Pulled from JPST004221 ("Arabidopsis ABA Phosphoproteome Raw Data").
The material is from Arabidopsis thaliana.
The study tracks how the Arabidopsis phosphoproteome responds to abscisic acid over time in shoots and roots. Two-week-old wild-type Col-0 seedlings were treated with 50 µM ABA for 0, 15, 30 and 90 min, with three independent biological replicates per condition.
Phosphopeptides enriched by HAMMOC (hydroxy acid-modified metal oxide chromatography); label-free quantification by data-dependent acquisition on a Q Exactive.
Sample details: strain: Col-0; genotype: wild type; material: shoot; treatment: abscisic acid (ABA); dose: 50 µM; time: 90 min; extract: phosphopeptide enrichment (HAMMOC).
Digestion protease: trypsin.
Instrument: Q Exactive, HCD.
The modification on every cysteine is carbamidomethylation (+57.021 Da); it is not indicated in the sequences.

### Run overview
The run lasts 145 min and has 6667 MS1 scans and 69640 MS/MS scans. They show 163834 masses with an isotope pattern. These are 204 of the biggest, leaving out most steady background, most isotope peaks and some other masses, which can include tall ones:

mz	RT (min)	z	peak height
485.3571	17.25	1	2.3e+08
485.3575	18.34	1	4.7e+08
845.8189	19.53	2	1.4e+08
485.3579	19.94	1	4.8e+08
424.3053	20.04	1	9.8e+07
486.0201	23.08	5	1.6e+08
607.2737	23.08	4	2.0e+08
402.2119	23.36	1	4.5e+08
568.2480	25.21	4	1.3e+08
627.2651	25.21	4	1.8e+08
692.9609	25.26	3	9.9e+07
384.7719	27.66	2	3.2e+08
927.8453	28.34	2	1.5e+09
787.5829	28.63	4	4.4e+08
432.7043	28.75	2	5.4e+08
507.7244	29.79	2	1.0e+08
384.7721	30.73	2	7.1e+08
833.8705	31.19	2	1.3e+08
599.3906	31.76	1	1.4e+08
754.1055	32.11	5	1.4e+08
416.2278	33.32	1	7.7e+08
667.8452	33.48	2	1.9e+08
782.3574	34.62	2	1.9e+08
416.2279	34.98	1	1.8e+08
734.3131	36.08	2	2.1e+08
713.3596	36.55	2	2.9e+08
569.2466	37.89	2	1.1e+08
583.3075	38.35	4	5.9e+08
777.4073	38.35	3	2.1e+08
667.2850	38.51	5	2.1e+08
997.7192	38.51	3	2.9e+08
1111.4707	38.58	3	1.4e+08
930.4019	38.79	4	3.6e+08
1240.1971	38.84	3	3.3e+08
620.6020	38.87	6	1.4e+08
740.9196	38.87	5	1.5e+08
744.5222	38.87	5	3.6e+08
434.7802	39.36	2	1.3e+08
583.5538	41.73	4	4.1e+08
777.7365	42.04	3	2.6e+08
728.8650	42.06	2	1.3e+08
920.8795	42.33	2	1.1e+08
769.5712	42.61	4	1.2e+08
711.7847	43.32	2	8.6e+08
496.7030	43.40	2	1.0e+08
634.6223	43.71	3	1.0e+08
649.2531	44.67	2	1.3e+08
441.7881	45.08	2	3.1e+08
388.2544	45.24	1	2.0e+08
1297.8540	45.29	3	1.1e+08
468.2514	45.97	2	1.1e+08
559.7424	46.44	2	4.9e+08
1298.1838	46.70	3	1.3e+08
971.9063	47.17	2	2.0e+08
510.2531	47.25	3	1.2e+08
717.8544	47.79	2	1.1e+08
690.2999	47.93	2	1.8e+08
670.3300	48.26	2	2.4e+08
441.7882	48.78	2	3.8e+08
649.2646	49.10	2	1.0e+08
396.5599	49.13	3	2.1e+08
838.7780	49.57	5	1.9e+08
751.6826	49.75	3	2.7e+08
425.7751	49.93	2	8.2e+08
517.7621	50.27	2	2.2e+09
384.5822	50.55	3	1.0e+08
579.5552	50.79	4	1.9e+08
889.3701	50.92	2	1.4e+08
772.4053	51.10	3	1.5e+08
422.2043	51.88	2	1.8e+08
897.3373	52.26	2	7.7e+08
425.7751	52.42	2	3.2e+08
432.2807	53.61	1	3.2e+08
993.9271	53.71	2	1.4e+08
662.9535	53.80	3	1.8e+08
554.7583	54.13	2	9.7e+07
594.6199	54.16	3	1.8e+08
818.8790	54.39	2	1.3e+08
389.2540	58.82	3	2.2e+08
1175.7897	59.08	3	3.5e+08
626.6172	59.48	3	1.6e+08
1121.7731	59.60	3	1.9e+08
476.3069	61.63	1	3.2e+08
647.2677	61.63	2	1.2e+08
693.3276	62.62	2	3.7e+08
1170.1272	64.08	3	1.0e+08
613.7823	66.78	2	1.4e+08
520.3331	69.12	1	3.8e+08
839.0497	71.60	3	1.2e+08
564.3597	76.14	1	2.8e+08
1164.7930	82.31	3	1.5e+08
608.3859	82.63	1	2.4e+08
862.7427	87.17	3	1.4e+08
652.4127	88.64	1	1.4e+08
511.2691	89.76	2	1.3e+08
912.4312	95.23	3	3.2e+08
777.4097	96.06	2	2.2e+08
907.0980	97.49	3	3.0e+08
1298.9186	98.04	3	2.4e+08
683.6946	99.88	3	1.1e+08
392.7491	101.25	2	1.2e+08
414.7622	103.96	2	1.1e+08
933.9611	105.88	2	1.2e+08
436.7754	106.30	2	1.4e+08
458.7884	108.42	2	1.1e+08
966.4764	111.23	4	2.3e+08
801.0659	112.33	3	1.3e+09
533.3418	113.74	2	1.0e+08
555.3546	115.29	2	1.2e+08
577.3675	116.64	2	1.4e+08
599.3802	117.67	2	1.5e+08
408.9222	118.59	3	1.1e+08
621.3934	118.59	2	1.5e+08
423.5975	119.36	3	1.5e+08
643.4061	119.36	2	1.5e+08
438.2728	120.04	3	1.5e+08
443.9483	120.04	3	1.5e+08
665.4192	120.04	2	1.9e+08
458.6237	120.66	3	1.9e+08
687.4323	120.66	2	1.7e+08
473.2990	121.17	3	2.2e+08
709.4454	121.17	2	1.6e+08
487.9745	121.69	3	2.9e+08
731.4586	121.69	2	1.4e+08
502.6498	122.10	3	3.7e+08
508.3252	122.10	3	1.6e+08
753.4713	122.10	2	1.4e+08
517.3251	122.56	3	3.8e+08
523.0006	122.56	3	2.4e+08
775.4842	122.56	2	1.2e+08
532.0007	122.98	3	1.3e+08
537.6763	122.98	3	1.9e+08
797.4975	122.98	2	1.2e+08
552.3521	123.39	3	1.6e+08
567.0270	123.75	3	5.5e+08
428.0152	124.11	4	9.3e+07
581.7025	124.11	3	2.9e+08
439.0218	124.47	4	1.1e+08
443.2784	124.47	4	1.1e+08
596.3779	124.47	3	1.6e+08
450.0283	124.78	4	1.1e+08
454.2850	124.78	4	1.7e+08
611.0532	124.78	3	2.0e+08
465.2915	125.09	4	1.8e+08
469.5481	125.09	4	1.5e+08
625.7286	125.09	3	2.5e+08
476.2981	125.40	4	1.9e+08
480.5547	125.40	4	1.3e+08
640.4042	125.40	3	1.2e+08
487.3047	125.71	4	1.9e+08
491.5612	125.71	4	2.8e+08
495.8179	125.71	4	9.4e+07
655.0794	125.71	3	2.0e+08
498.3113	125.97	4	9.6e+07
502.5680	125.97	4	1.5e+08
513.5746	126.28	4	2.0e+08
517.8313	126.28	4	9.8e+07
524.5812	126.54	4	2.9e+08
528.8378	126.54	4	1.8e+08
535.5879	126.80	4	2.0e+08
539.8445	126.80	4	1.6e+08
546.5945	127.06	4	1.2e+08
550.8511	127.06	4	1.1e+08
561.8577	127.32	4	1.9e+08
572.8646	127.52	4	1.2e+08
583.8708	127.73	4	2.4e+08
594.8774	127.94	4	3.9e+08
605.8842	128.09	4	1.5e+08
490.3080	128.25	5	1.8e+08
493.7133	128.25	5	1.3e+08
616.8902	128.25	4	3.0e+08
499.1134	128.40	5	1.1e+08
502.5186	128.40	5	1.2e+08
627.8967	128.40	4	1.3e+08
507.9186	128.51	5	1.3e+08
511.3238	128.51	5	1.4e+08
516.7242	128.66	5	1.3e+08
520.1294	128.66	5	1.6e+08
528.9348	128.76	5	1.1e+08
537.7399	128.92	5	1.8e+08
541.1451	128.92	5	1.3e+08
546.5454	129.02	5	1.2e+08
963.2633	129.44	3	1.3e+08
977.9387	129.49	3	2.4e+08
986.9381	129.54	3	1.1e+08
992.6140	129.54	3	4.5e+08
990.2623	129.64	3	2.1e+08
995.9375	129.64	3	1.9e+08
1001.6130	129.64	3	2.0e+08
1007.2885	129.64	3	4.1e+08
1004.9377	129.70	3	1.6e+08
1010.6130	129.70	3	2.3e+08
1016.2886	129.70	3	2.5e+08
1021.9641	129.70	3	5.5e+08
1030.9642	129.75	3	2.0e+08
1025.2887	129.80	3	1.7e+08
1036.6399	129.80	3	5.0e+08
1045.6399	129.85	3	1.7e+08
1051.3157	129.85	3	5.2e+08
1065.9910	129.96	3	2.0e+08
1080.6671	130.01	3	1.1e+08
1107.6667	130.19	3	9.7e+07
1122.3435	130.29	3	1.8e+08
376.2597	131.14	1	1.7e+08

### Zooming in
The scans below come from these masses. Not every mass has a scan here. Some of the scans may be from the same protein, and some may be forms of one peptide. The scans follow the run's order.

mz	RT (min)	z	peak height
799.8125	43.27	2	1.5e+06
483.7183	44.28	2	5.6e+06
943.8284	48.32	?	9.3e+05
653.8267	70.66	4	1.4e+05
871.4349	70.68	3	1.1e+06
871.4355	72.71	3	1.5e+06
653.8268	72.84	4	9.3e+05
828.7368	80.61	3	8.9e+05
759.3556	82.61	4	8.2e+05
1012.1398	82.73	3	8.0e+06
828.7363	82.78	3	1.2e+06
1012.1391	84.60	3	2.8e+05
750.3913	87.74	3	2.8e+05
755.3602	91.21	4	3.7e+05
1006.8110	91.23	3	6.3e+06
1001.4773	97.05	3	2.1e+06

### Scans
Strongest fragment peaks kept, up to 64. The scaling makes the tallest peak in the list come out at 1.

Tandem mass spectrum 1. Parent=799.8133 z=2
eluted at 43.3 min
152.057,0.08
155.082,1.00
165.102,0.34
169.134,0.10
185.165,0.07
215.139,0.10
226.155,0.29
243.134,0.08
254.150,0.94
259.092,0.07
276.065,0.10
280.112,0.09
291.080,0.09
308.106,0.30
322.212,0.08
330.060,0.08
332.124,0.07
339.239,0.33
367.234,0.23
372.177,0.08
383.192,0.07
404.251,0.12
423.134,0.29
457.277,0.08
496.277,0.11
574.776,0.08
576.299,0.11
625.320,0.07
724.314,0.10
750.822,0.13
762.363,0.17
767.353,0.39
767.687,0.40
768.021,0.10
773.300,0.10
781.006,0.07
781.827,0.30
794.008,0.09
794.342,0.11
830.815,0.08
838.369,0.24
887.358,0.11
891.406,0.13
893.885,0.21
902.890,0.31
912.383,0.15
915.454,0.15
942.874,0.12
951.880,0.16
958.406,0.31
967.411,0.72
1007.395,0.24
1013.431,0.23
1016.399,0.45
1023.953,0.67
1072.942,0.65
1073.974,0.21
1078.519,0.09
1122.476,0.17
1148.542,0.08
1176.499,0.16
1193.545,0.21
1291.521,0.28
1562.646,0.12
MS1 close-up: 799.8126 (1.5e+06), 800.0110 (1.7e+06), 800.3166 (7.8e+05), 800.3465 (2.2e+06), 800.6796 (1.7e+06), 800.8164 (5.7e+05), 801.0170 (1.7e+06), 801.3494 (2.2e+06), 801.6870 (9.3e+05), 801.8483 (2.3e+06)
Leading candidate: FCDYTNDQT[Phospho]NLK, probability 90%
From: Thylakoid lumenal 17.4 kDa protein, chloroplastic (TL17, P81760)
Fragment annotation:
- a2, 280.112
- b2, 308.106
- b3, 423.134
- y4-H3PO4, 457.277
- p-H3PO4++, 750.822
- y7, 912.383
- y8-H3PO4, 915.454
- y8, 1013.431
- y9-H3PO4, 1078.519
- y9, 1176.499
- y10-H3PO4, 1193.545
- y10, 1291.521

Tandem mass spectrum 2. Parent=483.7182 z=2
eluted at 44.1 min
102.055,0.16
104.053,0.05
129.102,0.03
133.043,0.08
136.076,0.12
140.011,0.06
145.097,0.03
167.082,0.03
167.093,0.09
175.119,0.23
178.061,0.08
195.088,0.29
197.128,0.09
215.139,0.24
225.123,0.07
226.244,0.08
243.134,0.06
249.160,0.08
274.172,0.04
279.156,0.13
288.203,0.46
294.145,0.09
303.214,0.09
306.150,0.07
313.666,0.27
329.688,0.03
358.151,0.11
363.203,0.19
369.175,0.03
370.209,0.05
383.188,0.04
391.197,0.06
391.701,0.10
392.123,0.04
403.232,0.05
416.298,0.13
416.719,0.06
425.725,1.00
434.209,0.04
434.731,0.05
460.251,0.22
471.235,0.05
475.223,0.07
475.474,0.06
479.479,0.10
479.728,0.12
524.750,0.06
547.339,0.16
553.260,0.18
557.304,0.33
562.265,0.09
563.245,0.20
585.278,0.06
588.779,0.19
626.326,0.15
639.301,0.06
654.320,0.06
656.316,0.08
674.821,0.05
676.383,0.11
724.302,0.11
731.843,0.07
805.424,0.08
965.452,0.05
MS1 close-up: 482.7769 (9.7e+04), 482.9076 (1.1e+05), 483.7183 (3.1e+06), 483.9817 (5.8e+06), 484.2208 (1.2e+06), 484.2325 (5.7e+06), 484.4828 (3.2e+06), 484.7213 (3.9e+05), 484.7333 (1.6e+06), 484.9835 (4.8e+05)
Leading candidate: EIS[Phospho]PGDIR, probability 99%
From: Protein EMSY-LIKE 3 (EML3, F4K2F0)
Fragment annotation:
- a1, 102.055
- y1, 175.119
- a2, 215.139
- b2-H2O, 225.123
- b2, 243.134
- y5++, 279.156
- y2, 288.203
- y6-H3PO4++, 313.666
- y7-H3PO4++, 370.209
- b3-H2O, 392.123
- y3, 403.232
- p-H3PO4++, 434.731
- y4, 460.251
- y5, 557.304
- y6-H3PO4, 626.326
- y6, 724.302

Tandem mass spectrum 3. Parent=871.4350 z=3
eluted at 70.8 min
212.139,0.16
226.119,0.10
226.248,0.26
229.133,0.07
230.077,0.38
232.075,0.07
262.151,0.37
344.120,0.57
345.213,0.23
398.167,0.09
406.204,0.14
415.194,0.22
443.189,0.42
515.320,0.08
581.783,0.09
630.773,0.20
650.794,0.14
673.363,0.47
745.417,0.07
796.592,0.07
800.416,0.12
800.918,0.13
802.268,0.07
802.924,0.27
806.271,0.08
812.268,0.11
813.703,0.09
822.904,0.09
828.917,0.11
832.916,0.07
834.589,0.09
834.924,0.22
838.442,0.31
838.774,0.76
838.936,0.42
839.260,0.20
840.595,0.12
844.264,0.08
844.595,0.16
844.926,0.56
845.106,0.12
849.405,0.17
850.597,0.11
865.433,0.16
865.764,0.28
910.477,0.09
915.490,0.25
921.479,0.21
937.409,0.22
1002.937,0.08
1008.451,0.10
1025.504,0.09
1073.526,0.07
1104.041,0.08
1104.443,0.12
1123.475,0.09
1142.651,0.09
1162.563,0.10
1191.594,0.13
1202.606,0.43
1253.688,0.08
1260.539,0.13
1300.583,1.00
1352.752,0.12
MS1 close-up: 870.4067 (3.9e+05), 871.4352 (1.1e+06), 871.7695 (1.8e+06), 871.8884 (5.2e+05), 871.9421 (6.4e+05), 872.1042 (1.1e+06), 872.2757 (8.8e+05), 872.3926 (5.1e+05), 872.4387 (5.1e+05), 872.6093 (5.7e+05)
Leading candidate: KANSLQSSVPQLVHDAPS[Phospho]PAVSGSR, probability 90%
From: Protein EMSY-LIKE 3 (EML3, F4K2F0)
Fragment annotation:
- y2, 262.151
- y4, 406.204
- y12-H3PO4++, 581.783
- y12++, 630.773
- y7, 673.363
- b14++, 745.417
- y16-H3PO4++, 800.416
- y16-H3PO4++ M+1, 800.918
- b15++, 802.924
- b16++, 838.442
- p-H3PO4+++, 838.774
- b16++ M+1, 838.936
- y16++, 849.405
- p-H2O+++, 865.433
- p-NH3+++, 865.764
- y10-H3PO4, 910.477
- b9, 915.490
- b18-H3PO4++, 921.479
- y9, 937.409
- y10, 1008.451
- y11-H3PO4, 1025.504
- b21++, 1104.041
- y11, 1123.475
- y12-H3PO4, 1162.563
- b12, 1253.688
- y12, 1260.539
- b13, 1352.752

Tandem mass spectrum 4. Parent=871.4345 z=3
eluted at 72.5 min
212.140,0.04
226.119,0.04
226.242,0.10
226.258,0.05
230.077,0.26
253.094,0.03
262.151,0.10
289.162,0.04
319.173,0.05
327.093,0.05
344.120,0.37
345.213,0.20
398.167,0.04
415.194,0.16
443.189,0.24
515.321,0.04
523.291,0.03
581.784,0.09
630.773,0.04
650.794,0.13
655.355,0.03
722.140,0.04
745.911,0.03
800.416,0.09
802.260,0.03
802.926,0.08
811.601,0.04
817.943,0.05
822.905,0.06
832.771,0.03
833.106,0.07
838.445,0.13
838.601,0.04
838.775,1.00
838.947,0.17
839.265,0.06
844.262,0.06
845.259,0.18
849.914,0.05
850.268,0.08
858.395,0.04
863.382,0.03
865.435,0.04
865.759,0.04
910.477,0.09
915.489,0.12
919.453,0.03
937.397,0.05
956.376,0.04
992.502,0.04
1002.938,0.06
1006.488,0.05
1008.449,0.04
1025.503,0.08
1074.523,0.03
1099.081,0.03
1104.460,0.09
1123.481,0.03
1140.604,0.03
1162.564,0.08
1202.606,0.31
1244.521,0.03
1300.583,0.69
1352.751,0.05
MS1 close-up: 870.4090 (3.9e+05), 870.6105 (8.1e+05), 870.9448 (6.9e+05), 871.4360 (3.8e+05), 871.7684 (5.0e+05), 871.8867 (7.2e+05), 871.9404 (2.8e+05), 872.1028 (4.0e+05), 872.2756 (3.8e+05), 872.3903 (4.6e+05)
Leading candidate: KANSLQSSVPQLVHDAPSPAVS[Phospho]GSR, probability 50%; else KANSLQSSVPQLVHDAPS[Phospho]PAVSGSR, probability 40%
From: Protein EMSY-LIKE 3 (EML3, F4K2F0)
Fragment annotation for the first candidate:
- y2, 262.151
- y3, 319.173
- y12-H3PO4++, 581.784
- y12++, 630.773
- y7-H3PO4, 655.355
- y16-H3PO4++, 800.416
- b15++, 802.926
- b16++, 838.445
- p-H3PO4+++, 838.775
- b16++ M+1, 838.947
- p-H2O+++, 865.435
- p-NH3+++, 865.759
- y10-H3PO4, 910.477
- b9, 915.489
- y10, 1008.449
- y11-H3PO4, 1025.503
- y11, 1123.481
- b11, 1140.604
- y12-H3PO4, 1162.564
- b13, 1352.751

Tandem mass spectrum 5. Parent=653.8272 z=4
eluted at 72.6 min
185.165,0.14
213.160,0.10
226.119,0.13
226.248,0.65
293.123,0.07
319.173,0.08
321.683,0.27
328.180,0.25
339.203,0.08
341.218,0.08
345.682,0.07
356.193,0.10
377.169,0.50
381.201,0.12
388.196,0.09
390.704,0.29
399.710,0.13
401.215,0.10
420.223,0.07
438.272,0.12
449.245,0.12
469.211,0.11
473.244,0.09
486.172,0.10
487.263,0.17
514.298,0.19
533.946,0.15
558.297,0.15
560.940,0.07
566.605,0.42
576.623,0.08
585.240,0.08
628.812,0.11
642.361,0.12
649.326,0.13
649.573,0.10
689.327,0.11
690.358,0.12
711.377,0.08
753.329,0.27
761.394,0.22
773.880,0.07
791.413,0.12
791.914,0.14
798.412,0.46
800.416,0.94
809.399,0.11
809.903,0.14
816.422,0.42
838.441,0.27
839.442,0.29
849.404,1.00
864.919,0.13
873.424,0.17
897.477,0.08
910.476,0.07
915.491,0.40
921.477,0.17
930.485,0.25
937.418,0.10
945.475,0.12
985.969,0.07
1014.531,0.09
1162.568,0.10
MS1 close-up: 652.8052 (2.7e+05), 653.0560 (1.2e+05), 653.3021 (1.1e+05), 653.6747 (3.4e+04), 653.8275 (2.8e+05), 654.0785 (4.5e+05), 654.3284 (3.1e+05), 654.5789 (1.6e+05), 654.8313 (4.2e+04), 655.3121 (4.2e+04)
The same neutral mass as scan 3, at another charge, but 2 min later. A modification may sit on another residue here, which would move the fragments between the two sites. Recurring here: scan 3's b9, b16++, y9 and y16++.
Leading candidate: KANSLQSSVPQLVHDAPSPAVS[Phospho]GSR, probability 90%; else KANSLQSSVPQLVHDAPSPAVSGS[Phospho]R, probability 5%
From: Protein EMSY-LIKE 3 (EML3, F4K2F0)
Fragment annotation for the first candidate:
- internal LV-CO, 185.165
- internal LV, 213.160
- internal PQ, 226.119
- y5++, 293.123
- y3, 319.173
- b6++, 321.683
- y7-H3PO4++, 328.180
- internal PQL, 339.203
- internal QLV, 341.218
- b7-H2O++, 356.193
- y7++, 377.169
- y4-H3PO4, 388.196
- b8-H2O++, 399.710
- b4, 401.215
- y9-H3PO4++, 420.223
- internal VPQL, 438.272
- b9-H2O++, 449.245
- y9++, 469.211
- y4, 486.172
- y5-H3PO4, 487.263
- b5, 514.298
- y6-H3PO4, 558.297
- y16+++, 566.605
- y5, 585.240
- b6, 642.361
- p-H2O++++, 649.326
- p-NH3++++, 649.573
- internal PQLVHD, 690.358
- b7-H2O, 711.377
- y7, 753.329
- b8-H2O, 798.412
- y16-H3PO4++, 800.416
- b8, 816.422
- b16++, 838.441
- y9-H3PO4, 839.442
- y16++, 849.404
- b9-H2O, 897.477
- y10-H3PO4, 910.476
- b9, 915.491
- b18-H2O++, 921.477
- b18++, 930.485
- y9, 937.418
- y19++, 985.969
- b20++, 1014.531
- y12-H3PO4, 1162.568

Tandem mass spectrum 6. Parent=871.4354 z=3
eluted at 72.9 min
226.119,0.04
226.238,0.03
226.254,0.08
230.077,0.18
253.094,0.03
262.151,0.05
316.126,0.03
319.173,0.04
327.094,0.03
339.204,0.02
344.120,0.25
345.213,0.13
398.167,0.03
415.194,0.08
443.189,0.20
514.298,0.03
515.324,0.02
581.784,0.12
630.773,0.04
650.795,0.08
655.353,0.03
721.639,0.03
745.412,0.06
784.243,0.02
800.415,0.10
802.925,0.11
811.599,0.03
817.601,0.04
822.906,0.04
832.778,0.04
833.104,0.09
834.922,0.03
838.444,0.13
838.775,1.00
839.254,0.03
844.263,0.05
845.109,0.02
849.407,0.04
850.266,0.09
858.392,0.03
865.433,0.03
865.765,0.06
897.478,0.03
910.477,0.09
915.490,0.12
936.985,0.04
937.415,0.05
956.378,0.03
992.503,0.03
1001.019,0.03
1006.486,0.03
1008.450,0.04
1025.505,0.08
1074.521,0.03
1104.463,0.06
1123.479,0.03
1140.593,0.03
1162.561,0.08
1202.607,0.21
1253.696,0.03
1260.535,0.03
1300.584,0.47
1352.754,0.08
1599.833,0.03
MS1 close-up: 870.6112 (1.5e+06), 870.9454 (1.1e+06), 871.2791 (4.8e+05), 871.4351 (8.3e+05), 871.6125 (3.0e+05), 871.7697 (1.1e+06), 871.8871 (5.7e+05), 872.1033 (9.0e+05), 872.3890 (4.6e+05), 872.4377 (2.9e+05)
The same precursor as scan 3, but 2 min later. A modification may sit on another residue here, which would move the fragments between the two sites. Shared peaks include that scan's b16++, y2, y9, y10, y11, y12, y12++ and y16++.
Leading candidate: KANSLQSSVPQLVHDAPSPAVS[Phospho]GSR, probability 60%; else KANSLQSSVPQLVHDAPS[Phospho]PAVSGSR, probability 35%
From: Protein EMSY-LIKE 3 (EML3, F4K2F0)
Fragment annotation for the first candidate:
- internal PQ, 226.119
- internal HD, 253.094
- y2, 262.151
- y3, 319.173
- internal PQL, 339.204
- b5, 514.298
- y12-H3PO4++, 581.784
- y12++, 630.773
- y7-H3PO4, 655.353
- b14++, 745.412
- y16-H3PO4++, 800.415
- b15++, 802.925
- b16++, 838.444
- p-H3PO4+++, 838.775
- y16++, 849.407
- p-H2O+++, 865.433
- p-NH3+++, 865.765
- b9-H2O, 897.478
- y10-H3PO4, 910.477
- b9, 915.490
- y19-H3PO4++, 936.985
- y9, 937.415
- y20-H3PO4++, 1001.019
- y10, 1008.450
- y11-H3PO4, 1025.505
- y11, 1123.479
- b11, 1140.593
- y12-H3PO4, 1162.561
- b12, 1253.696
- y12, 1260.535
- b13, 1352.754
- y16-H3PO4, 1599.833

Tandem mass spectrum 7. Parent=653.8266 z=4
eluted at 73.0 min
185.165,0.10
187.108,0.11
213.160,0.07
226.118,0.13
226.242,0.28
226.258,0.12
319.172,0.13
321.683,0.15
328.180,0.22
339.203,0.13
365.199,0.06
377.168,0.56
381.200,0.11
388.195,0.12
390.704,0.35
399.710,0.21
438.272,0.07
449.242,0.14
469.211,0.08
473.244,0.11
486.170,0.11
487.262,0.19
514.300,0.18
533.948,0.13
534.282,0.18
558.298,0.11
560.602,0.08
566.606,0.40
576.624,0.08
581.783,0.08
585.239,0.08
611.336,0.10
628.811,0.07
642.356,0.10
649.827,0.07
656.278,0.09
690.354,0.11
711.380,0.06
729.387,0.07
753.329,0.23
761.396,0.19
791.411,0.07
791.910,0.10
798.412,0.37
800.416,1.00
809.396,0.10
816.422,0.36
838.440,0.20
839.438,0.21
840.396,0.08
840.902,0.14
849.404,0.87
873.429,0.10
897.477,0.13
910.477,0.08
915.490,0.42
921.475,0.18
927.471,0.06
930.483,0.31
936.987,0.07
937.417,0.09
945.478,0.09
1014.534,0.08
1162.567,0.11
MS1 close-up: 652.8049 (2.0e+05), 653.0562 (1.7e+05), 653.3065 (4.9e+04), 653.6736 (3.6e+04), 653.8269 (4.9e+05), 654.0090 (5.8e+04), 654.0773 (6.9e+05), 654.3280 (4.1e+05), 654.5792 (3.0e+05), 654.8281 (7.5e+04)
The same precursor as scan 5 and at about the same time. Shared peaks include scan 5's y4, y5, y7, y7++, y9, y9++, y16++ and y16+++.
Leading candidate: KANSLQSSVPQLVHDAPSPAVS[Phospho]GSR, probability 95%
From: Protein EMSY-LIKE 3 (EML3, F4K2F0)
Fragment annotation:
- internal LV-CO, 185.165
- internal SV, 187.108
- internal LV, 213.160
- internal PQ, 226.118
- y3, 319.172
- b6++, 321.683
- y7-H3PO4++, 328.180
- internal PQL, 339.203
- b7++, 365.199
- y7++, 377.168
- y4-H3PO4, 388.195
- b8-H2O++, 399.710
- internal VPQL, 438.272
- b9-H2O++, 449.242
- y9++, 469.211
- y4, 486.170
- y5-H3PO4, 487.262
- b5, 514.300
- y6-H3PO4, 558.298
- y16+++, 566.606
- y12-H3PO4++, 581.783
- y5, 585.239
- b6, 642.356
- y6, 656.278
- internal PQLVHD, 690.354
- b7-H2O, 711.380
- b7, 729.387
- y7, 753.329
- b8-H2O, 798.412
- y16-H3PO4++, 800.416
- b8, 816.422
- b16++, 838.440
- y9-H3PO4, 839.438
- y16-H2O++, 840.396
- y16-H2O++ M+1, 840.902
- y16++, 849.404
- b9-H2O, 897.477
- y10-H3PO4, 910.477
- b9, 915.490
- b18-H2O++, 921.475
- b18++, 930.483
- y19-H3PO4++, 936.987
- y9, 937.417
- b20++, 1014.534
- y12-H3PO4, 1162.567

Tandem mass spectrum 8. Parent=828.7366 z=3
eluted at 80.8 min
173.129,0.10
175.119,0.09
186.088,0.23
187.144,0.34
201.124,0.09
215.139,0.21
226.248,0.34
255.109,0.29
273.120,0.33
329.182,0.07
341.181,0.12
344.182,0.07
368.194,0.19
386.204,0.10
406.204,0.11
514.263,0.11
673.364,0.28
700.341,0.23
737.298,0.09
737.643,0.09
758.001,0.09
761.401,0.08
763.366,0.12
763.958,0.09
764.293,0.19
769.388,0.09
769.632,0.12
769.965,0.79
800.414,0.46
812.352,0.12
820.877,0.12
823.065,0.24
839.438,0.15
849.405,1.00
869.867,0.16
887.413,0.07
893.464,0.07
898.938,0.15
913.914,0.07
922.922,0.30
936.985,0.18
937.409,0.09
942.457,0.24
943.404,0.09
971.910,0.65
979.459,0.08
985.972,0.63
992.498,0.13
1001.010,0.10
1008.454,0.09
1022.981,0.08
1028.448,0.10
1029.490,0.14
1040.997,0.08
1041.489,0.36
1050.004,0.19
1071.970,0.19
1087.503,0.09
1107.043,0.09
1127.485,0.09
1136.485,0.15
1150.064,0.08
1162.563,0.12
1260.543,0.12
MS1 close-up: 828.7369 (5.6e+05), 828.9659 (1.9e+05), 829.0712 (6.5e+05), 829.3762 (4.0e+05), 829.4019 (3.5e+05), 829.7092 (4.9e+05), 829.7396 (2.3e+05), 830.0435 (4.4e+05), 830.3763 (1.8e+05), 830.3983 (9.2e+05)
Against scan 7, this peptide measures about 128.09 Da lighter. The peaks in common include scan 7's y9 and y16++. Shifted by that mass: that scan's b5 to 386.204 (b4 here), b6 to 514.263 (b5 here).
Leading candidate: ANSLQSSVPQLVHDAPS[Phospho]PAVSGSR, probability 99%
From: Protein EMSY-LIKE 3 (EML3, F4K2F0)
Fragment annotation:
- internal SL-CO, 173.129
- y1, 175.119
- b2, 186.088
- internal SL, 201.124
- b3-H2O, 255.109
- b3, 273.120
- internal SLQ, 329.182
- b4-H2O, 368.194
- b4, 386.204
- y4, 406.204
- b5, 514.263
- y7, 673.364
- b8-H2O, 769.388
- y16-H3PO4++, 800.414
- p-NH3+++, 823.065
- y9-H3PO4, 839.438
- y16++, 849.405
- y18-H3PO4++, 893.464
- y17++, 898.938
- y19-H3PO4++, 936.985
- y9, 937.409
- y18++, 942.457
- y19++, 985.972
- y20-H3PO4++, 1001.010
- y10, 1008.454
- y20-H2O++, 1040.997
- y20-NH3++, 1041.489
- y20++, 1050.004
- y22++, 1150.064
- y12-H3PO4, 1162.563
- y12, 1260.543

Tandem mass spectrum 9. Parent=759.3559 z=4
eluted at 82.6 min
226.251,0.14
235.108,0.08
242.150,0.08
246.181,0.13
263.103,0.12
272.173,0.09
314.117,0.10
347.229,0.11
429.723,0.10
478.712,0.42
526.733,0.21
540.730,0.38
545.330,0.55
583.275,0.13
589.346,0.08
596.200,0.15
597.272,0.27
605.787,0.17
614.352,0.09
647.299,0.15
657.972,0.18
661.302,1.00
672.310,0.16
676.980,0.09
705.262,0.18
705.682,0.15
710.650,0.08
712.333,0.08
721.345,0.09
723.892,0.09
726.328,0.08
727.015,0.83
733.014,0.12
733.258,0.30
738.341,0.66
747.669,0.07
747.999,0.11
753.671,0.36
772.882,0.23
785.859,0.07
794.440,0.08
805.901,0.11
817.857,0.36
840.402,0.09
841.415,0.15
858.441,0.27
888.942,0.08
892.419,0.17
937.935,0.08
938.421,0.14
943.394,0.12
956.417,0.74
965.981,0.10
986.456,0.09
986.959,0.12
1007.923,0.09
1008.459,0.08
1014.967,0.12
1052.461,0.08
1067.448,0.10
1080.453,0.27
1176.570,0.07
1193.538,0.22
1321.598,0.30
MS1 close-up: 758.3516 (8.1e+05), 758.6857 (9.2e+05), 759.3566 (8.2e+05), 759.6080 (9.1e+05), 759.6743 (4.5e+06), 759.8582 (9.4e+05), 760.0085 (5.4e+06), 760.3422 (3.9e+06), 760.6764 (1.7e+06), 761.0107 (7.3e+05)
Leading candidate: TSQSIASLAM[Oxidation]GPPS[Phospho]PSLHPSM[Oxidation]QPSSSALR, probability 55%
From: Protein EMSY-LIKE 3 (EML3, F4K2F0), if the peptide is right
Fragment annotation:
- y18+++, 657.972
- y19+++, 676.980
- y27++++, 712.333
- y15++, 805.901
- y17-H3PO4++, 888.942
- y17++, 937.935
- y19-H3PO4++, 965.981
- y18++, 986.456
- y18++ M+1, 986.959
- y19++, 1014.967
- y11, 1176.570

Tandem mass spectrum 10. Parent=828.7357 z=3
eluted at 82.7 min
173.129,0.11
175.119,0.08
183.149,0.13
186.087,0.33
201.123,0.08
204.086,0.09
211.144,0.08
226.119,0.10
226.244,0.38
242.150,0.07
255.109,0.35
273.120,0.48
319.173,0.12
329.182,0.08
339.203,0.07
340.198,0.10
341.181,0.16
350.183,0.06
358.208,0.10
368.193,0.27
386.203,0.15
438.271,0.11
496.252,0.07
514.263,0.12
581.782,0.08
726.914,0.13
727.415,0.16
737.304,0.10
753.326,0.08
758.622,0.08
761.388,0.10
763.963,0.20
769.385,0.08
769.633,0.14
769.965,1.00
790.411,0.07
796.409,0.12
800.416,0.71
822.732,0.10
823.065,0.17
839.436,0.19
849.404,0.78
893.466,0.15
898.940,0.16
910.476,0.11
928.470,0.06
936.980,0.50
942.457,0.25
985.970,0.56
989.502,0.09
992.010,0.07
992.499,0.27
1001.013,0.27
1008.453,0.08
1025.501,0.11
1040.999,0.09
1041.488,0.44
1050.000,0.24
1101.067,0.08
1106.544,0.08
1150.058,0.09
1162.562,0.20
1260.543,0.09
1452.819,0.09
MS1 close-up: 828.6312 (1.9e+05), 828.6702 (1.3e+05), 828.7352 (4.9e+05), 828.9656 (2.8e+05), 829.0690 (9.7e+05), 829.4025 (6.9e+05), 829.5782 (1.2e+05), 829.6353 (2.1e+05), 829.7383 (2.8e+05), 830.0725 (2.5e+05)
The same precursor as scan 8, but 2 min later. A modification may sit on another residue here, which would move the fragments between the two sites. Recurring here: that scan's y10, y12, y16++, y17++, y18++, y19++, y20++ and y22++.
Leading candidate: ANSLQSSVPQLVHDAPSPAVS[Phospho]GSR, probability 55%; else ANSLQSSVPQLVHDAPS[Phospho]PAVSGSR, probability 40%
From: Protein EMSY-LIKE 3 (EML3, F4K2F0)
Fragment annotation for the first candidate:
- internal SL-CO, 173.129
- y1, 175.119
- b2, 186.087
- internal SL, 201.123
- internal PQ, 226.119
- internal LQ, 242.150
- b3-H2O, 255.109
- b3, 273.120
- y3, 319.173
- internal SLQ, 329.182
- internal PQL, 339.203
- a4, 358.208
- b4-H2O, 368.193
- b4, 386.203
- internal VPQL, 438.271
- b5-H2O, 496.252
- b5, 514.263
- y12-H3PO4++, 581.782
- y7, 753.326
- b8-H2O, 769.385
- y16-H3PO4++, 800.416
- p-H2O+++, 822.732
- p-NH3+++, 823.065
- y9-H3PO4, 839.436
- y16++, 849.404
- y18-H3PO4++, 893.466
- y17++, 898.940
- y10-H3PO4, 910.476
- y19-H3PO4++, 936.980
- y18++, 942.457
- y19++, 985.970
- y20-H3PO4++, 1001.013
- y10, 1008.453
- y11-H3PO4, 1025.501
- y20-H2O++, 1040.999
- y20-NH3++, 1041.488
- y20++, 1050.000
- y22-H3PO4++, 1101.067
- y21++, 1106.544
- y22++, 1150.058
- y12-H3PO4, 1162.562
- y12, 1260.543

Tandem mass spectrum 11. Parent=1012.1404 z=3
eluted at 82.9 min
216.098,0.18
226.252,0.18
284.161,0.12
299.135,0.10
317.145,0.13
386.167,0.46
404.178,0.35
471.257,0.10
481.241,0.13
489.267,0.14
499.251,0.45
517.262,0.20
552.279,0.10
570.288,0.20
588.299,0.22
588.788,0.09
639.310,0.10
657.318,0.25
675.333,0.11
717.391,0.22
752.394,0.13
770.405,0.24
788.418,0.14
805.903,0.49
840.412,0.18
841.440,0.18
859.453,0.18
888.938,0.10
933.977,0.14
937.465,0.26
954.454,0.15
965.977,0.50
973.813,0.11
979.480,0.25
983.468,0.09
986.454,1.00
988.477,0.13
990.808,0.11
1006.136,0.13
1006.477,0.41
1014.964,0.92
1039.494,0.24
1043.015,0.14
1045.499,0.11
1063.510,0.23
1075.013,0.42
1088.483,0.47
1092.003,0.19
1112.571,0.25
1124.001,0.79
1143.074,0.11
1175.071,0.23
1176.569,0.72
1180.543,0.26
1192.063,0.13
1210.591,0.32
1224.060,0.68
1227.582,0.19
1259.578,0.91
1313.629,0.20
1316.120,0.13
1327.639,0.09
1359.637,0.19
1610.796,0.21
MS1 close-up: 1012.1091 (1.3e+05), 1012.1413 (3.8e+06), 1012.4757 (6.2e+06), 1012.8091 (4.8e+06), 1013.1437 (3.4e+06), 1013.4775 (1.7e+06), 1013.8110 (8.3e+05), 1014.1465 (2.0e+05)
Leading candidate: TSQSIASLAM[Oxidation]GPPS[Phospho]PSLHPSM[Oxidation]QPSSSALR, probability 99%
From: Protein EMSY-LIKE 3 (EML3, F4K2F0)
Fragment annotation:
- internal SQ, 216.098
- b3-H2O, 299.135
- b3, 317.145
- b4-H2O, 386.167
- b4, 404.178
- a5, 489.267
- b5-H2O, 499.251
- b5, 517.262
- b6-H2O, 570.288
- b6, 588.299
- y11++, 588.788
- y12++, 657.318
- b7, 675.333
- y7, 717.391
- b8-H2O, 770.405
- b8, 788.418
- y15++, 805.903
- y16-H3PO4++, 840.412
- b9-H2O, 841.440
- b9, 859.453
- y17-H3PO4++, 888.938
- y18-H3PO4++, 937.465
- y18-CH4SO++, 954.454
- y19-H3PO4++, 965.977
- p-H3PO4+++, 979.480
- y18++, 986.454
- b10-H2O, 988.477
- p-CH4SO+++, 990.808
- p-H2O+++, 1006.136
- p-H2O+++ M+1, 1006.477
- y19++, 1014.964
- y20-H3PO4++, 1039.494
- b11-H2O, 1045.499
- b11, 1063.510
- y21-H3PO4++, 1075.013
- y20++, 1088.483
- y21-CH4SO++, 1092.003
- y11-CH4SO, 1112.571
- y21++, 1124.001
- y23-H3PO4++, 1175.071
- y11, 1176.569
- y22++, 1180.543
- y23-CH4SO++, 1192.063
- y24-H3PO4++, 1210.591
- y23++, 1224.060
- y24-CH4SO++, 1227.582
- y24++, 1259.578
- y12, 1313.629
- y25++, 1316.120
- y26-CH4SO++, 1327.639
- y26++, 1359.637
- y15, 1610.796

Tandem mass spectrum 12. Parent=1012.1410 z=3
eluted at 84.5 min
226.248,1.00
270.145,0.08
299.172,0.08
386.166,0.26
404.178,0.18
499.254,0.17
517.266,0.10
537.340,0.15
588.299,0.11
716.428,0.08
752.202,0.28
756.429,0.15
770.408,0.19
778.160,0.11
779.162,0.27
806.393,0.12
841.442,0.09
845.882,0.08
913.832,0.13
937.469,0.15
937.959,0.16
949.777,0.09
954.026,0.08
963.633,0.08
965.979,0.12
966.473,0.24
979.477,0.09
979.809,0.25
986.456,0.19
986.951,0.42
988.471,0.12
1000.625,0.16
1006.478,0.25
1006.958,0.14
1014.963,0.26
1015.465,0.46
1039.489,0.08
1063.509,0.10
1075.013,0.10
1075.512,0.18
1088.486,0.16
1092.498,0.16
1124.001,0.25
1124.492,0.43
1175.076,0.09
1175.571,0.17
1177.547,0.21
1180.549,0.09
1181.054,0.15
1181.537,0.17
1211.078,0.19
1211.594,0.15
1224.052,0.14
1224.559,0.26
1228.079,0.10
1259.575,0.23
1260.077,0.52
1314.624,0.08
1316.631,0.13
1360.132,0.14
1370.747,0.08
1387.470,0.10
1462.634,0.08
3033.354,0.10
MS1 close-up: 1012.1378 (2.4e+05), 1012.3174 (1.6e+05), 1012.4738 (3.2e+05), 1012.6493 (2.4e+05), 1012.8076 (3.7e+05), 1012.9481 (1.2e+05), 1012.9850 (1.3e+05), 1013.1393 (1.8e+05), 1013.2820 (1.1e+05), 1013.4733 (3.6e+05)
Leading candidate: TSQSIASLAM[Oxidation]GPPSPSLHPS[Phospho]M[Oxidation]QPSSSALR, probability 30%; else TSQSIASLAM[Oxidation]GPPSPSLHPSM[Oxidation]QPS[Phospho]SSALR, probability 20%; else TSQSIASLAM[Oxidation]GPPSPS[Phospho]LHPSM[Oxidation]QPSSSALR, probability 20%; else TSQSIASLAM[Oxidation]GPPSPSLHPSM[Oxidation]QPSSS[Phospho]ALR, probability 10%
From: Protein EMSY-LIKE 3 (EML3, F4K2F0), if the peptide is right
Fragment annotation for the first candidate:
- b4-H2O, 386.166
- b4, 404.178
- b5-H2O, 499.254
- b5, 517.266
- b6, 588.299
- b8-H2O, 770.408
- b9-H2O, 841.442
- y15++, 845.882
- y18-H3PO4++, 937.469
- y19-H3PO4++, 965.979
- y19-H3PO4++ M+1, 966.473
- p-H3PO4+++, 979.477
- p-H3PO4+++ M+1, 979.809
- y18++, 986.456
- y18++ M+1, 986.951
- b10-H2O, 988.471
- b10, 1006.478
- y19++, 1014.963
- y19++ M+1, 1015.465
- y20-H3PO4++, 1039.489
- b11, 1063.509
- y21-H3PO4++, 1075.013
- y21-H3PO4++ M+1, 1075.512
- y20++, 1088.486
- y21++, 1124.001
- y23-H3PO4++, 1175.076
- y23-H3PO4++ M+1, 1175.571
- y22++, 1180.549
- y22++ M+1, 1181.054
- y23++, 1224.052
- y23++ M+1, 1224.559
- y24++, 1259.575
- y24++ M+1, 1260.077

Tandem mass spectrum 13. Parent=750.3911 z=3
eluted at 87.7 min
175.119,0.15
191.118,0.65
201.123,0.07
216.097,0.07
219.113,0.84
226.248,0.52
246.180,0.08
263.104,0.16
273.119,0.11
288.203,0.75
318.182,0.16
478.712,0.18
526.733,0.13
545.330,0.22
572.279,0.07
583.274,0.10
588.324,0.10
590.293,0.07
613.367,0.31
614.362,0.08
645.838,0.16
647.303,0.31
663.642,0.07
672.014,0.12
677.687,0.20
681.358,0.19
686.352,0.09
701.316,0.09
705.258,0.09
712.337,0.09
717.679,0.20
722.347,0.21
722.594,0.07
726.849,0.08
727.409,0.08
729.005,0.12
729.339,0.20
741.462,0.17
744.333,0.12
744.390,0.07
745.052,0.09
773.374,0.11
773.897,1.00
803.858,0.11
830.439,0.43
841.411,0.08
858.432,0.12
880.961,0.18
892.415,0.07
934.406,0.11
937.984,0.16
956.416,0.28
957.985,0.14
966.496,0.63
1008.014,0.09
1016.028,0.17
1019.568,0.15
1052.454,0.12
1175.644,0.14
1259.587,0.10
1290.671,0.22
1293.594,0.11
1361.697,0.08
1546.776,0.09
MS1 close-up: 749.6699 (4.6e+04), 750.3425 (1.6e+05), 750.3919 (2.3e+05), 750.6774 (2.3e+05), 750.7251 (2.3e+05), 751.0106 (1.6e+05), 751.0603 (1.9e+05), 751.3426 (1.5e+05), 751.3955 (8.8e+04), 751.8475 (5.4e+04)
Leading candidate: AFVGNTIGQAN[Deamidated]GVYDKPLDLR, probability 99%
From: Thylakoid lumenal 17.4 kDa protein, chloroplastic (TL17, P81760)
Fragment annotation:
- y1, 175.119
- a2, 191.118
- internal NT, 216.097
- b2, 219.113
- internal GNT, 273.119
- y2, 288.203
- b3, 318.182
- b6-H2O, 572.279
- y10++, 588.324
- b6, 590.293
- y5, 613.367
- y11++, 645.838
- y19+++, 677.687
- y12++, 681.358
- b7-NH3, 686.352
- y6, 741.462
- p-H2O+++, 744.390
- y14++, 773.897
- y15++, 830.439
- y16++, 880.961
- y17++, 937.984
- y18-NH3++, 957.985
- y18++, 966.496
- y19++, 1016.028
- y10, 1175.644
- y11, 1290.671
- y12, 1361.697
- y14, 1546.776

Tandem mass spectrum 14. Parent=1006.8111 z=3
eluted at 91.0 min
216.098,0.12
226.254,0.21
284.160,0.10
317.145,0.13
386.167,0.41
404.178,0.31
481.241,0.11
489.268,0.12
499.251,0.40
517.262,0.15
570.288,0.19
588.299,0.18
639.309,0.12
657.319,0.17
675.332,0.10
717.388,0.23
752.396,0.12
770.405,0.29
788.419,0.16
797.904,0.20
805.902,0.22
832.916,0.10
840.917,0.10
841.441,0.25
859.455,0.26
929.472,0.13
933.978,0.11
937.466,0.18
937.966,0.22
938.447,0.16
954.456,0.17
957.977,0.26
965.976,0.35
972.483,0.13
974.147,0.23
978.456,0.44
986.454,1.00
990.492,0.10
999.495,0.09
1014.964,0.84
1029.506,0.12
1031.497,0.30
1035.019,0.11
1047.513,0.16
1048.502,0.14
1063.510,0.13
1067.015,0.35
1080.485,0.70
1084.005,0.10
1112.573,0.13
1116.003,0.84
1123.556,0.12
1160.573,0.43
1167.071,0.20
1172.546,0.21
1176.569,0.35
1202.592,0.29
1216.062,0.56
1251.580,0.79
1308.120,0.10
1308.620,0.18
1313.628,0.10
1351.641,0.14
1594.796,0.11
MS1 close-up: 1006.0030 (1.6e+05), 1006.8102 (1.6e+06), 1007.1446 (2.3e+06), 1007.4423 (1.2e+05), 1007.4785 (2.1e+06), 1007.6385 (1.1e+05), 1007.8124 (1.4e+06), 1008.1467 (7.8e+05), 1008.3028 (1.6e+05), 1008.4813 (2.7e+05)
Compared with scan 11, the neutral mass is about 15.99 Da lighter. The peaks in common include that scan's b9, y7, y11, y12, y12++, y15++, y18++ and y19++. Moved by the same mass, divided by the ion's charge: that scan's b11 to 1047.513, y20++ to 1080.485, y21++ to 1116.003, y22++ to 1172.546, y23++ to 1216.062.
Leading candidate: TSQSIASLAMGPPS[Phospho]PSLHPSM[Oxidation]QPSSSALR, probability 85%
From: Protein EMSY-LIKE 3 (EML3, F4K2F0)
Fragment annotation:
- internal SQ, 216.098
- b3, 317.145
- b4-H2O, 386.167
- b4, 404.178
- a5, 489.268
- b5-H2O, 499.251
- b5, 517.262
- b6-H2O, 570.288
- b6, 588.299
- y12++, 657.319
- b7, 675.332
- y7, 717.388
- b8-H2O, 770.405
- b8, 788.419
- y15++, 805.902
- b9-H2O, 841.441
- b9, 859.455
- y18-H3PO4++, 937.466
- y18-H3PO4++ M+1, 937.966
- y18-CH4SO++, 954.456
- y19-H3PO4++, 965.976
- b10-H2O, 972.483
- p-H3PO4+++, 974.147
- y18++, 986.454
- b10, 990.492
- y19++, 1014.964
- b11-H2O, 1029.506
- y20-H3PO4++, 1031.497
- b11, 1047.513
- y21-H3PO4++, 1067.015
- y20++, 1080.485
- y21-CH4SO++, 1084.005
- y11-CH4SO, 1112.573
- y21++, 1116.003
- y22-H3PO4++, 1123.556
- y23-H3PO4++, 1167.071
- y22++, 1172.546
- y11, 1176.569
- y24-H3PO4++, 1202.592
- y23++, 1216.062
- y24++, 1251.580
- y25++, 1308.120
- y25++ M+1, 1308.620
- y12, 1313.628
- y26++, 1351.641

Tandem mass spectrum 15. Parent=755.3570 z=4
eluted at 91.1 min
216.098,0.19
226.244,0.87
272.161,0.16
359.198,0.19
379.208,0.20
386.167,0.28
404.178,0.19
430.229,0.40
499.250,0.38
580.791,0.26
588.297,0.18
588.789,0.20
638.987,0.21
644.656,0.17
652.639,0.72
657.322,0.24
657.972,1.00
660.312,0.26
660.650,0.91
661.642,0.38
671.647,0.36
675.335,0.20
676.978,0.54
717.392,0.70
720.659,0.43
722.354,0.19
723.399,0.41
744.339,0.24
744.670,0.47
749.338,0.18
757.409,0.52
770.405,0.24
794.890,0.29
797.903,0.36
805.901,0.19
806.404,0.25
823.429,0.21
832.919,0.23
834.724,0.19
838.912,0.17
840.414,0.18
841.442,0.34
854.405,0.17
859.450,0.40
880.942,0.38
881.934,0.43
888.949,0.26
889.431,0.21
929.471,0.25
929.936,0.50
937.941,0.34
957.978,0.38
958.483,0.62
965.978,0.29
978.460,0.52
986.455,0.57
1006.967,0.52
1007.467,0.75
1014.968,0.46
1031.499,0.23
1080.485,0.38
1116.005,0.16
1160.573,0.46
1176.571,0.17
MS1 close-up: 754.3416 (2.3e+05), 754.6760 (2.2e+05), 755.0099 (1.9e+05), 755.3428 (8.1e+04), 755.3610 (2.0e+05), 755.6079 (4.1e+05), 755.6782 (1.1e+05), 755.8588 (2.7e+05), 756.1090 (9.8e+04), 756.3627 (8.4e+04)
The same neutral mass as scan 14, in a different charge state and at about the same time. A modification may sit on another residue here, which would move the fragments between the two sites. Recurring here: scan 14's b4, b6, b7, b9, y7, y20++ and y21++.
Leading candidate: TSQSIASLAM[Oxidation]GPPS[Phospho]PSLHPSMQPSSSALR, probability 75%; else TSQSIASLAMGPPS[Phospho]PSLHPSM[Oxidation]QPSSSALR, probability 15%
From: Protein EMSY-LIKE 3 (EML3, F4K2F0)
Fragment annotation for the first candidate:
- internal SQ, 216.098
- internal SIA, 272.161
- y7++, 359.198
- b4-H2O, 386.167
- b4, 404.178
- b5-H2O, 499.250
- y11++, 580.791
- b6, 588.297
- y18+++, 652.639
- b7-H2O, 657.322
- y19+++, 671.647
- b7, 675.335
- y7, 717.392
- y20+++, 720.659
- y21+++, 744.339
- y21+++ M+1, 744.670
- b8-H2O, 770.405
- y15++, 797.903
- y24+++, 834.724
- b9-H2O, 841.442
- b9, 859.450
- b18-H3PO4++, 880.942
- b19-H3PO4++, 929.471
- b18++, 929.936
- y19-H3PO4++, 957.978
- y9-H2O, 958.483
- b19++, 978.460
- y19++, 1006.967
- y19++ M+1, 1007.467
- y20-H3PO4++, 1031.499
- y20++, 1080.485
- y21++, 1116.005
- b12, 1160.573

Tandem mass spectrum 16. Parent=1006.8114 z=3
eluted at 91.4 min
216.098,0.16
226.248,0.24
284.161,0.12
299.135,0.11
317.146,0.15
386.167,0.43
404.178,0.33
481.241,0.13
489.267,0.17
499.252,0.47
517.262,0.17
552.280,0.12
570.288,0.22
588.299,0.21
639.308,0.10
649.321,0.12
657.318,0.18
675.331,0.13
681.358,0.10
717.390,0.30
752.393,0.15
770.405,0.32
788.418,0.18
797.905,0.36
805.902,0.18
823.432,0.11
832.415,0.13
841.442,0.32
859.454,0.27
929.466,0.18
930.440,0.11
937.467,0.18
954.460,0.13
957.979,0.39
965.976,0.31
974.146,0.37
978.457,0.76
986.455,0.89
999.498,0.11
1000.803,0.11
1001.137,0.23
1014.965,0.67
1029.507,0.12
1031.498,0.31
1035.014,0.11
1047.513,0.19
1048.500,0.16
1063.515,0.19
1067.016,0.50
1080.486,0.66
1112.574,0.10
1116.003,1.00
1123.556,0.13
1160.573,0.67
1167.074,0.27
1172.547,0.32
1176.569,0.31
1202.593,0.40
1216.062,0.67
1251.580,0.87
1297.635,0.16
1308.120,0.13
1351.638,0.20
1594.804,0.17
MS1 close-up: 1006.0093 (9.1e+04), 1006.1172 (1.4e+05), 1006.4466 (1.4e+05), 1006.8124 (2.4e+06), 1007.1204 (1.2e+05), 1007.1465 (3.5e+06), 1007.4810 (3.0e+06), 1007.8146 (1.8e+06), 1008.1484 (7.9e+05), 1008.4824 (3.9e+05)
The same precursor as scan 14 and at about the same time. A modification may sit on another residue here, which would move the fragments between the two sites. Shared peaks include that scan's y7, y20++, y21++, y22++, y23++, y24++, y25++ and y26++.
Leading candidate: TSQSIASLAM[Oxidation]GPPS[Phospho]PSLHPSMQPSSSALR, probability 85%; else TSQSIASLAMGP[Oxidation]PS[Phospho]PSLHPSMQPSSSALR, probability 5%; else TSQSIASLAMGPP[Oxidation]S[Phospho]PSLHPSMQPSSSALR, probability 5%
From: Protein EMSY-LIKE 3 (EML3, F4K2F0)
Fragment annotation for the first candidate:
- internal SQ, 216.098
- b3-H2O, 299.135
- b3, 317.146
- b4-H2O, 386.167
- b4, 404.178
- a5, 489.267
- b5-H2O, 499.252
- b5, 517.262
- b6-H2O, 570.288
- b6, 588.299
- y12++, 649.321
- b7-H2O, 657.318
- b7, 675.331
- y7, 717.390
- b8-H2O, 770.405
- b8, 788.418
- y15++, 797.905
- y16-H3PO4++, 832.415
- b9-H2O, 841.442
- b9, 859.454
- b19-H3PO4++, 929.466
- y19-H3PO4++, 957.979
- p-H3PO4+++, 974.146
- b19++, 978.457
- p-H2O+++, 1000.803
- p-NH3+++, 1001.137
- y20-H3PO4++, 1031.498
- b11, 1063.515
- y21-H3PO4++, 1067.016
- y20++, 1080.486
- y21++, 1116.003
- y22-H3PO4++, 1123.556
- b12, 1160.573
- y23-H3PO4++, 1167.074
- y22++, 1172.547
- y24-H3PO4++, 1202.593
- y23++, 1216.062
- y24++, 1251.580
- y12, 1297.635
- y25++, 1308.120
- y26++, 1351.638
- y15, 1594.804

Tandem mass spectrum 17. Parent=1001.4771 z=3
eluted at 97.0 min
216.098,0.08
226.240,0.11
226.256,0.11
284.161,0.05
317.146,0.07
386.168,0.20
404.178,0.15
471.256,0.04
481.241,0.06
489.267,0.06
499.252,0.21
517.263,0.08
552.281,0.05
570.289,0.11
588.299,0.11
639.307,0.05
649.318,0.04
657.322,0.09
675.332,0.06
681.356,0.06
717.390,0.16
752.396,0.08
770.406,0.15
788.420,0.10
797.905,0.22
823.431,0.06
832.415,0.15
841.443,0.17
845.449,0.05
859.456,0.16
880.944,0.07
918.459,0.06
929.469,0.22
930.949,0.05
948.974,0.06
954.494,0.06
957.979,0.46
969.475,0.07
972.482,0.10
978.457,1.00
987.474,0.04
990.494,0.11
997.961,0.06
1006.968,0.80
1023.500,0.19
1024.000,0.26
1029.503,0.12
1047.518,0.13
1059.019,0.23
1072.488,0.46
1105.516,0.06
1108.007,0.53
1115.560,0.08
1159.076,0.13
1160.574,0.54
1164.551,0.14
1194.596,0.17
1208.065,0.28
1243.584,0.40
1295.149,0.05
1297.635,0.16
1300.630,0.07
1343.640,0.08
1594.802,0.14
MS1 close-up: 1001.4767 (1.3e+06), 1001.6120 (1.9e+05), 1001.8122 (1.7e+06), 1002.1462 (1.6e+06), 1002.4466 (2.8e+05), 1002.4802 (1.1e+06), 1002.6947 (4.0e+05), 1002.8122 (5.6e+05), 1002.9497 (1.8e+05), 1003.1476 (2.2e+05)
Against scan 14, this peptide measures about 16.00 Da lighter. Recurring here: scan 14's b5, b6, b7, b8, b9, b10, b11 and y7. Shifted by that mass, divided by the ion's charge: scan 14's y11 to 1160.574, y12 to 1297.635, y12++ to 649.318, y15++ to 797.905, y18++ to 978.457.
Leading candidate: TSQSIASLAMGPPS[Phospho]PSLHPSMQPSSSALR, probability 99%
From: Protein EMSY-LIKE 3 (EML3, F4K2F0)
Fragment annotation:
- internal SQ, 216.098
- b3, 317.146
- b4-H2O, 386.168
- b4, 404.178
- a5, 489.267
- b5-H2O, 499.252
- b5, 517.263
- b6-H2O, 570.289
- b6, 588.299
- y12++, 649.318
- b7-H2O, 657.322
- b7, 675.332
- y7, 717.390
- b8-H2O, 770.406
- b8, 788.420
- y15++, 797.905
- y16-H3PO4++, 832.415
- b9-H2O, 841.443
- y8, 845.449
- b9, 859.456
- y17-H3PO4++, 880.944
- y18-H3PO4++, 929.469
- y19-H3PO4++, 957.979
- b10-H2O, 972.482
- y18++, 978.457
- b10, 990.494
- y19-H2O++, 997.961
- y19++, 1006.968
- y20-H3PO4++, 1023.500
- y20-H3PO4++ M+1, 1024.000
- b11-H2O, 1029.503
- b11, 1047.518
- y21-H3PO4++, 1059.019
- y20++, 1072.488
- y21++, 1108.007
- y22-H3PO4++, 1115.560
- y23-H3PO4++, 1159.076
- y11, 1160.574
- y22++, 1164.551
- y24-H3PO4++, 1194.596
- y23++, 1208.065
- y24++, 1243.584
- y12, 1297.635
- y26++, 1343.640
- y15, 1594.802

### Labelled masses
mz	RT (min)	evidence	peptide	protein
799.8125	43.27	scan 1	FCDYTNDQT[Phospho]NLK	TL17
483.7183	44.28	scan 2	EIS[Phospho]PGDIR	EML3
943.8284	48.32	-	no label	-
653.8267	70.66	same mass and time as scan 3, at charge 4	KANSLQSSVPQLVHDAPS[Phospho]PAVSGSR	EML3
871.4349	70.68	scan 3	KANSLQSSVPQLVHDAPS[Phospho]PAVSGSR	EML3
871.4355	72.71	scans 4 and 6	KANSLQSSVPQLVHDAPSPAVS[Phospho]GSR (site uncertain)	EML3
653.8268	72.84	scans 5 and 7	KANSLQSSVPQLVHDAPSPAVS[Phospho]GSR	EML3
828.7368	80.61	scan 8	ANSLQSSVPQLVHDAPS[Phospho]PAVSGSR	EML3
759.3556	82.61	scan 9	TSQSIASLAM[Oxidation]GPPS[Phospho]PSLHPSM[Oxidation]QPSSSALR (uncertain)	EML3, if the peptide is right
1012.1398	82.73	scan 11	TSQSIASLAM[Oxidation]GPPS[Phospho]PSLHPSM[Oxidation]QPSSSALR	EML3
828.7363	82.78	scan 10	ANSLQSSVPQLVHDAPSPAVS[Phospho]GSR (site uncertain)	EML3
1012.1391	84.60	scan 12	TSQSIASLAM[Oxidation]GPPSPSLHPS[Phospho]M[Oxidation]QPSSSALR (only a guess)	EML3, if the peptide is right
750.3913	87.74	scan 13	AFVGNTIGQAN[Deamidated]GVYDKPLDLR	TL17
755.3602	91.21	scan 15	TSQSIASLAM[Oxidation]GPPS[Phospho]PSLHPSMQPSSSALR (site uncertain)	EML3
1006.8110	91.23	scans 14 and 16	TSQSIASLAMGPPS[Phospho]PSLHPSM[Oxidation]QPSSSALR	EML3
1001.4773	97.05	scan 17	TSQSIASLAMGPPS[Phospho]PSLHPSMQPSSSALR	EML3

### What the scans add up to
- Scans 1 and 13: 2 peptides of Thylakoid lumenal 17.4 kDa protein, chloroplastic (TL17, P81760). These scans cover residues 95-127 of its 236 residues.
- Scans 2, 3, 4, 5, 6, 7, 8, 10, 11, 14, 15, 16 and 17: 4 peptides of Protein EMSY-LIKE 3 (EML3, F4K2F0). These scans cover residues 119-143, 148-176 and 272-279 of its 397 residues. Scans 9 and 12 may belong here too.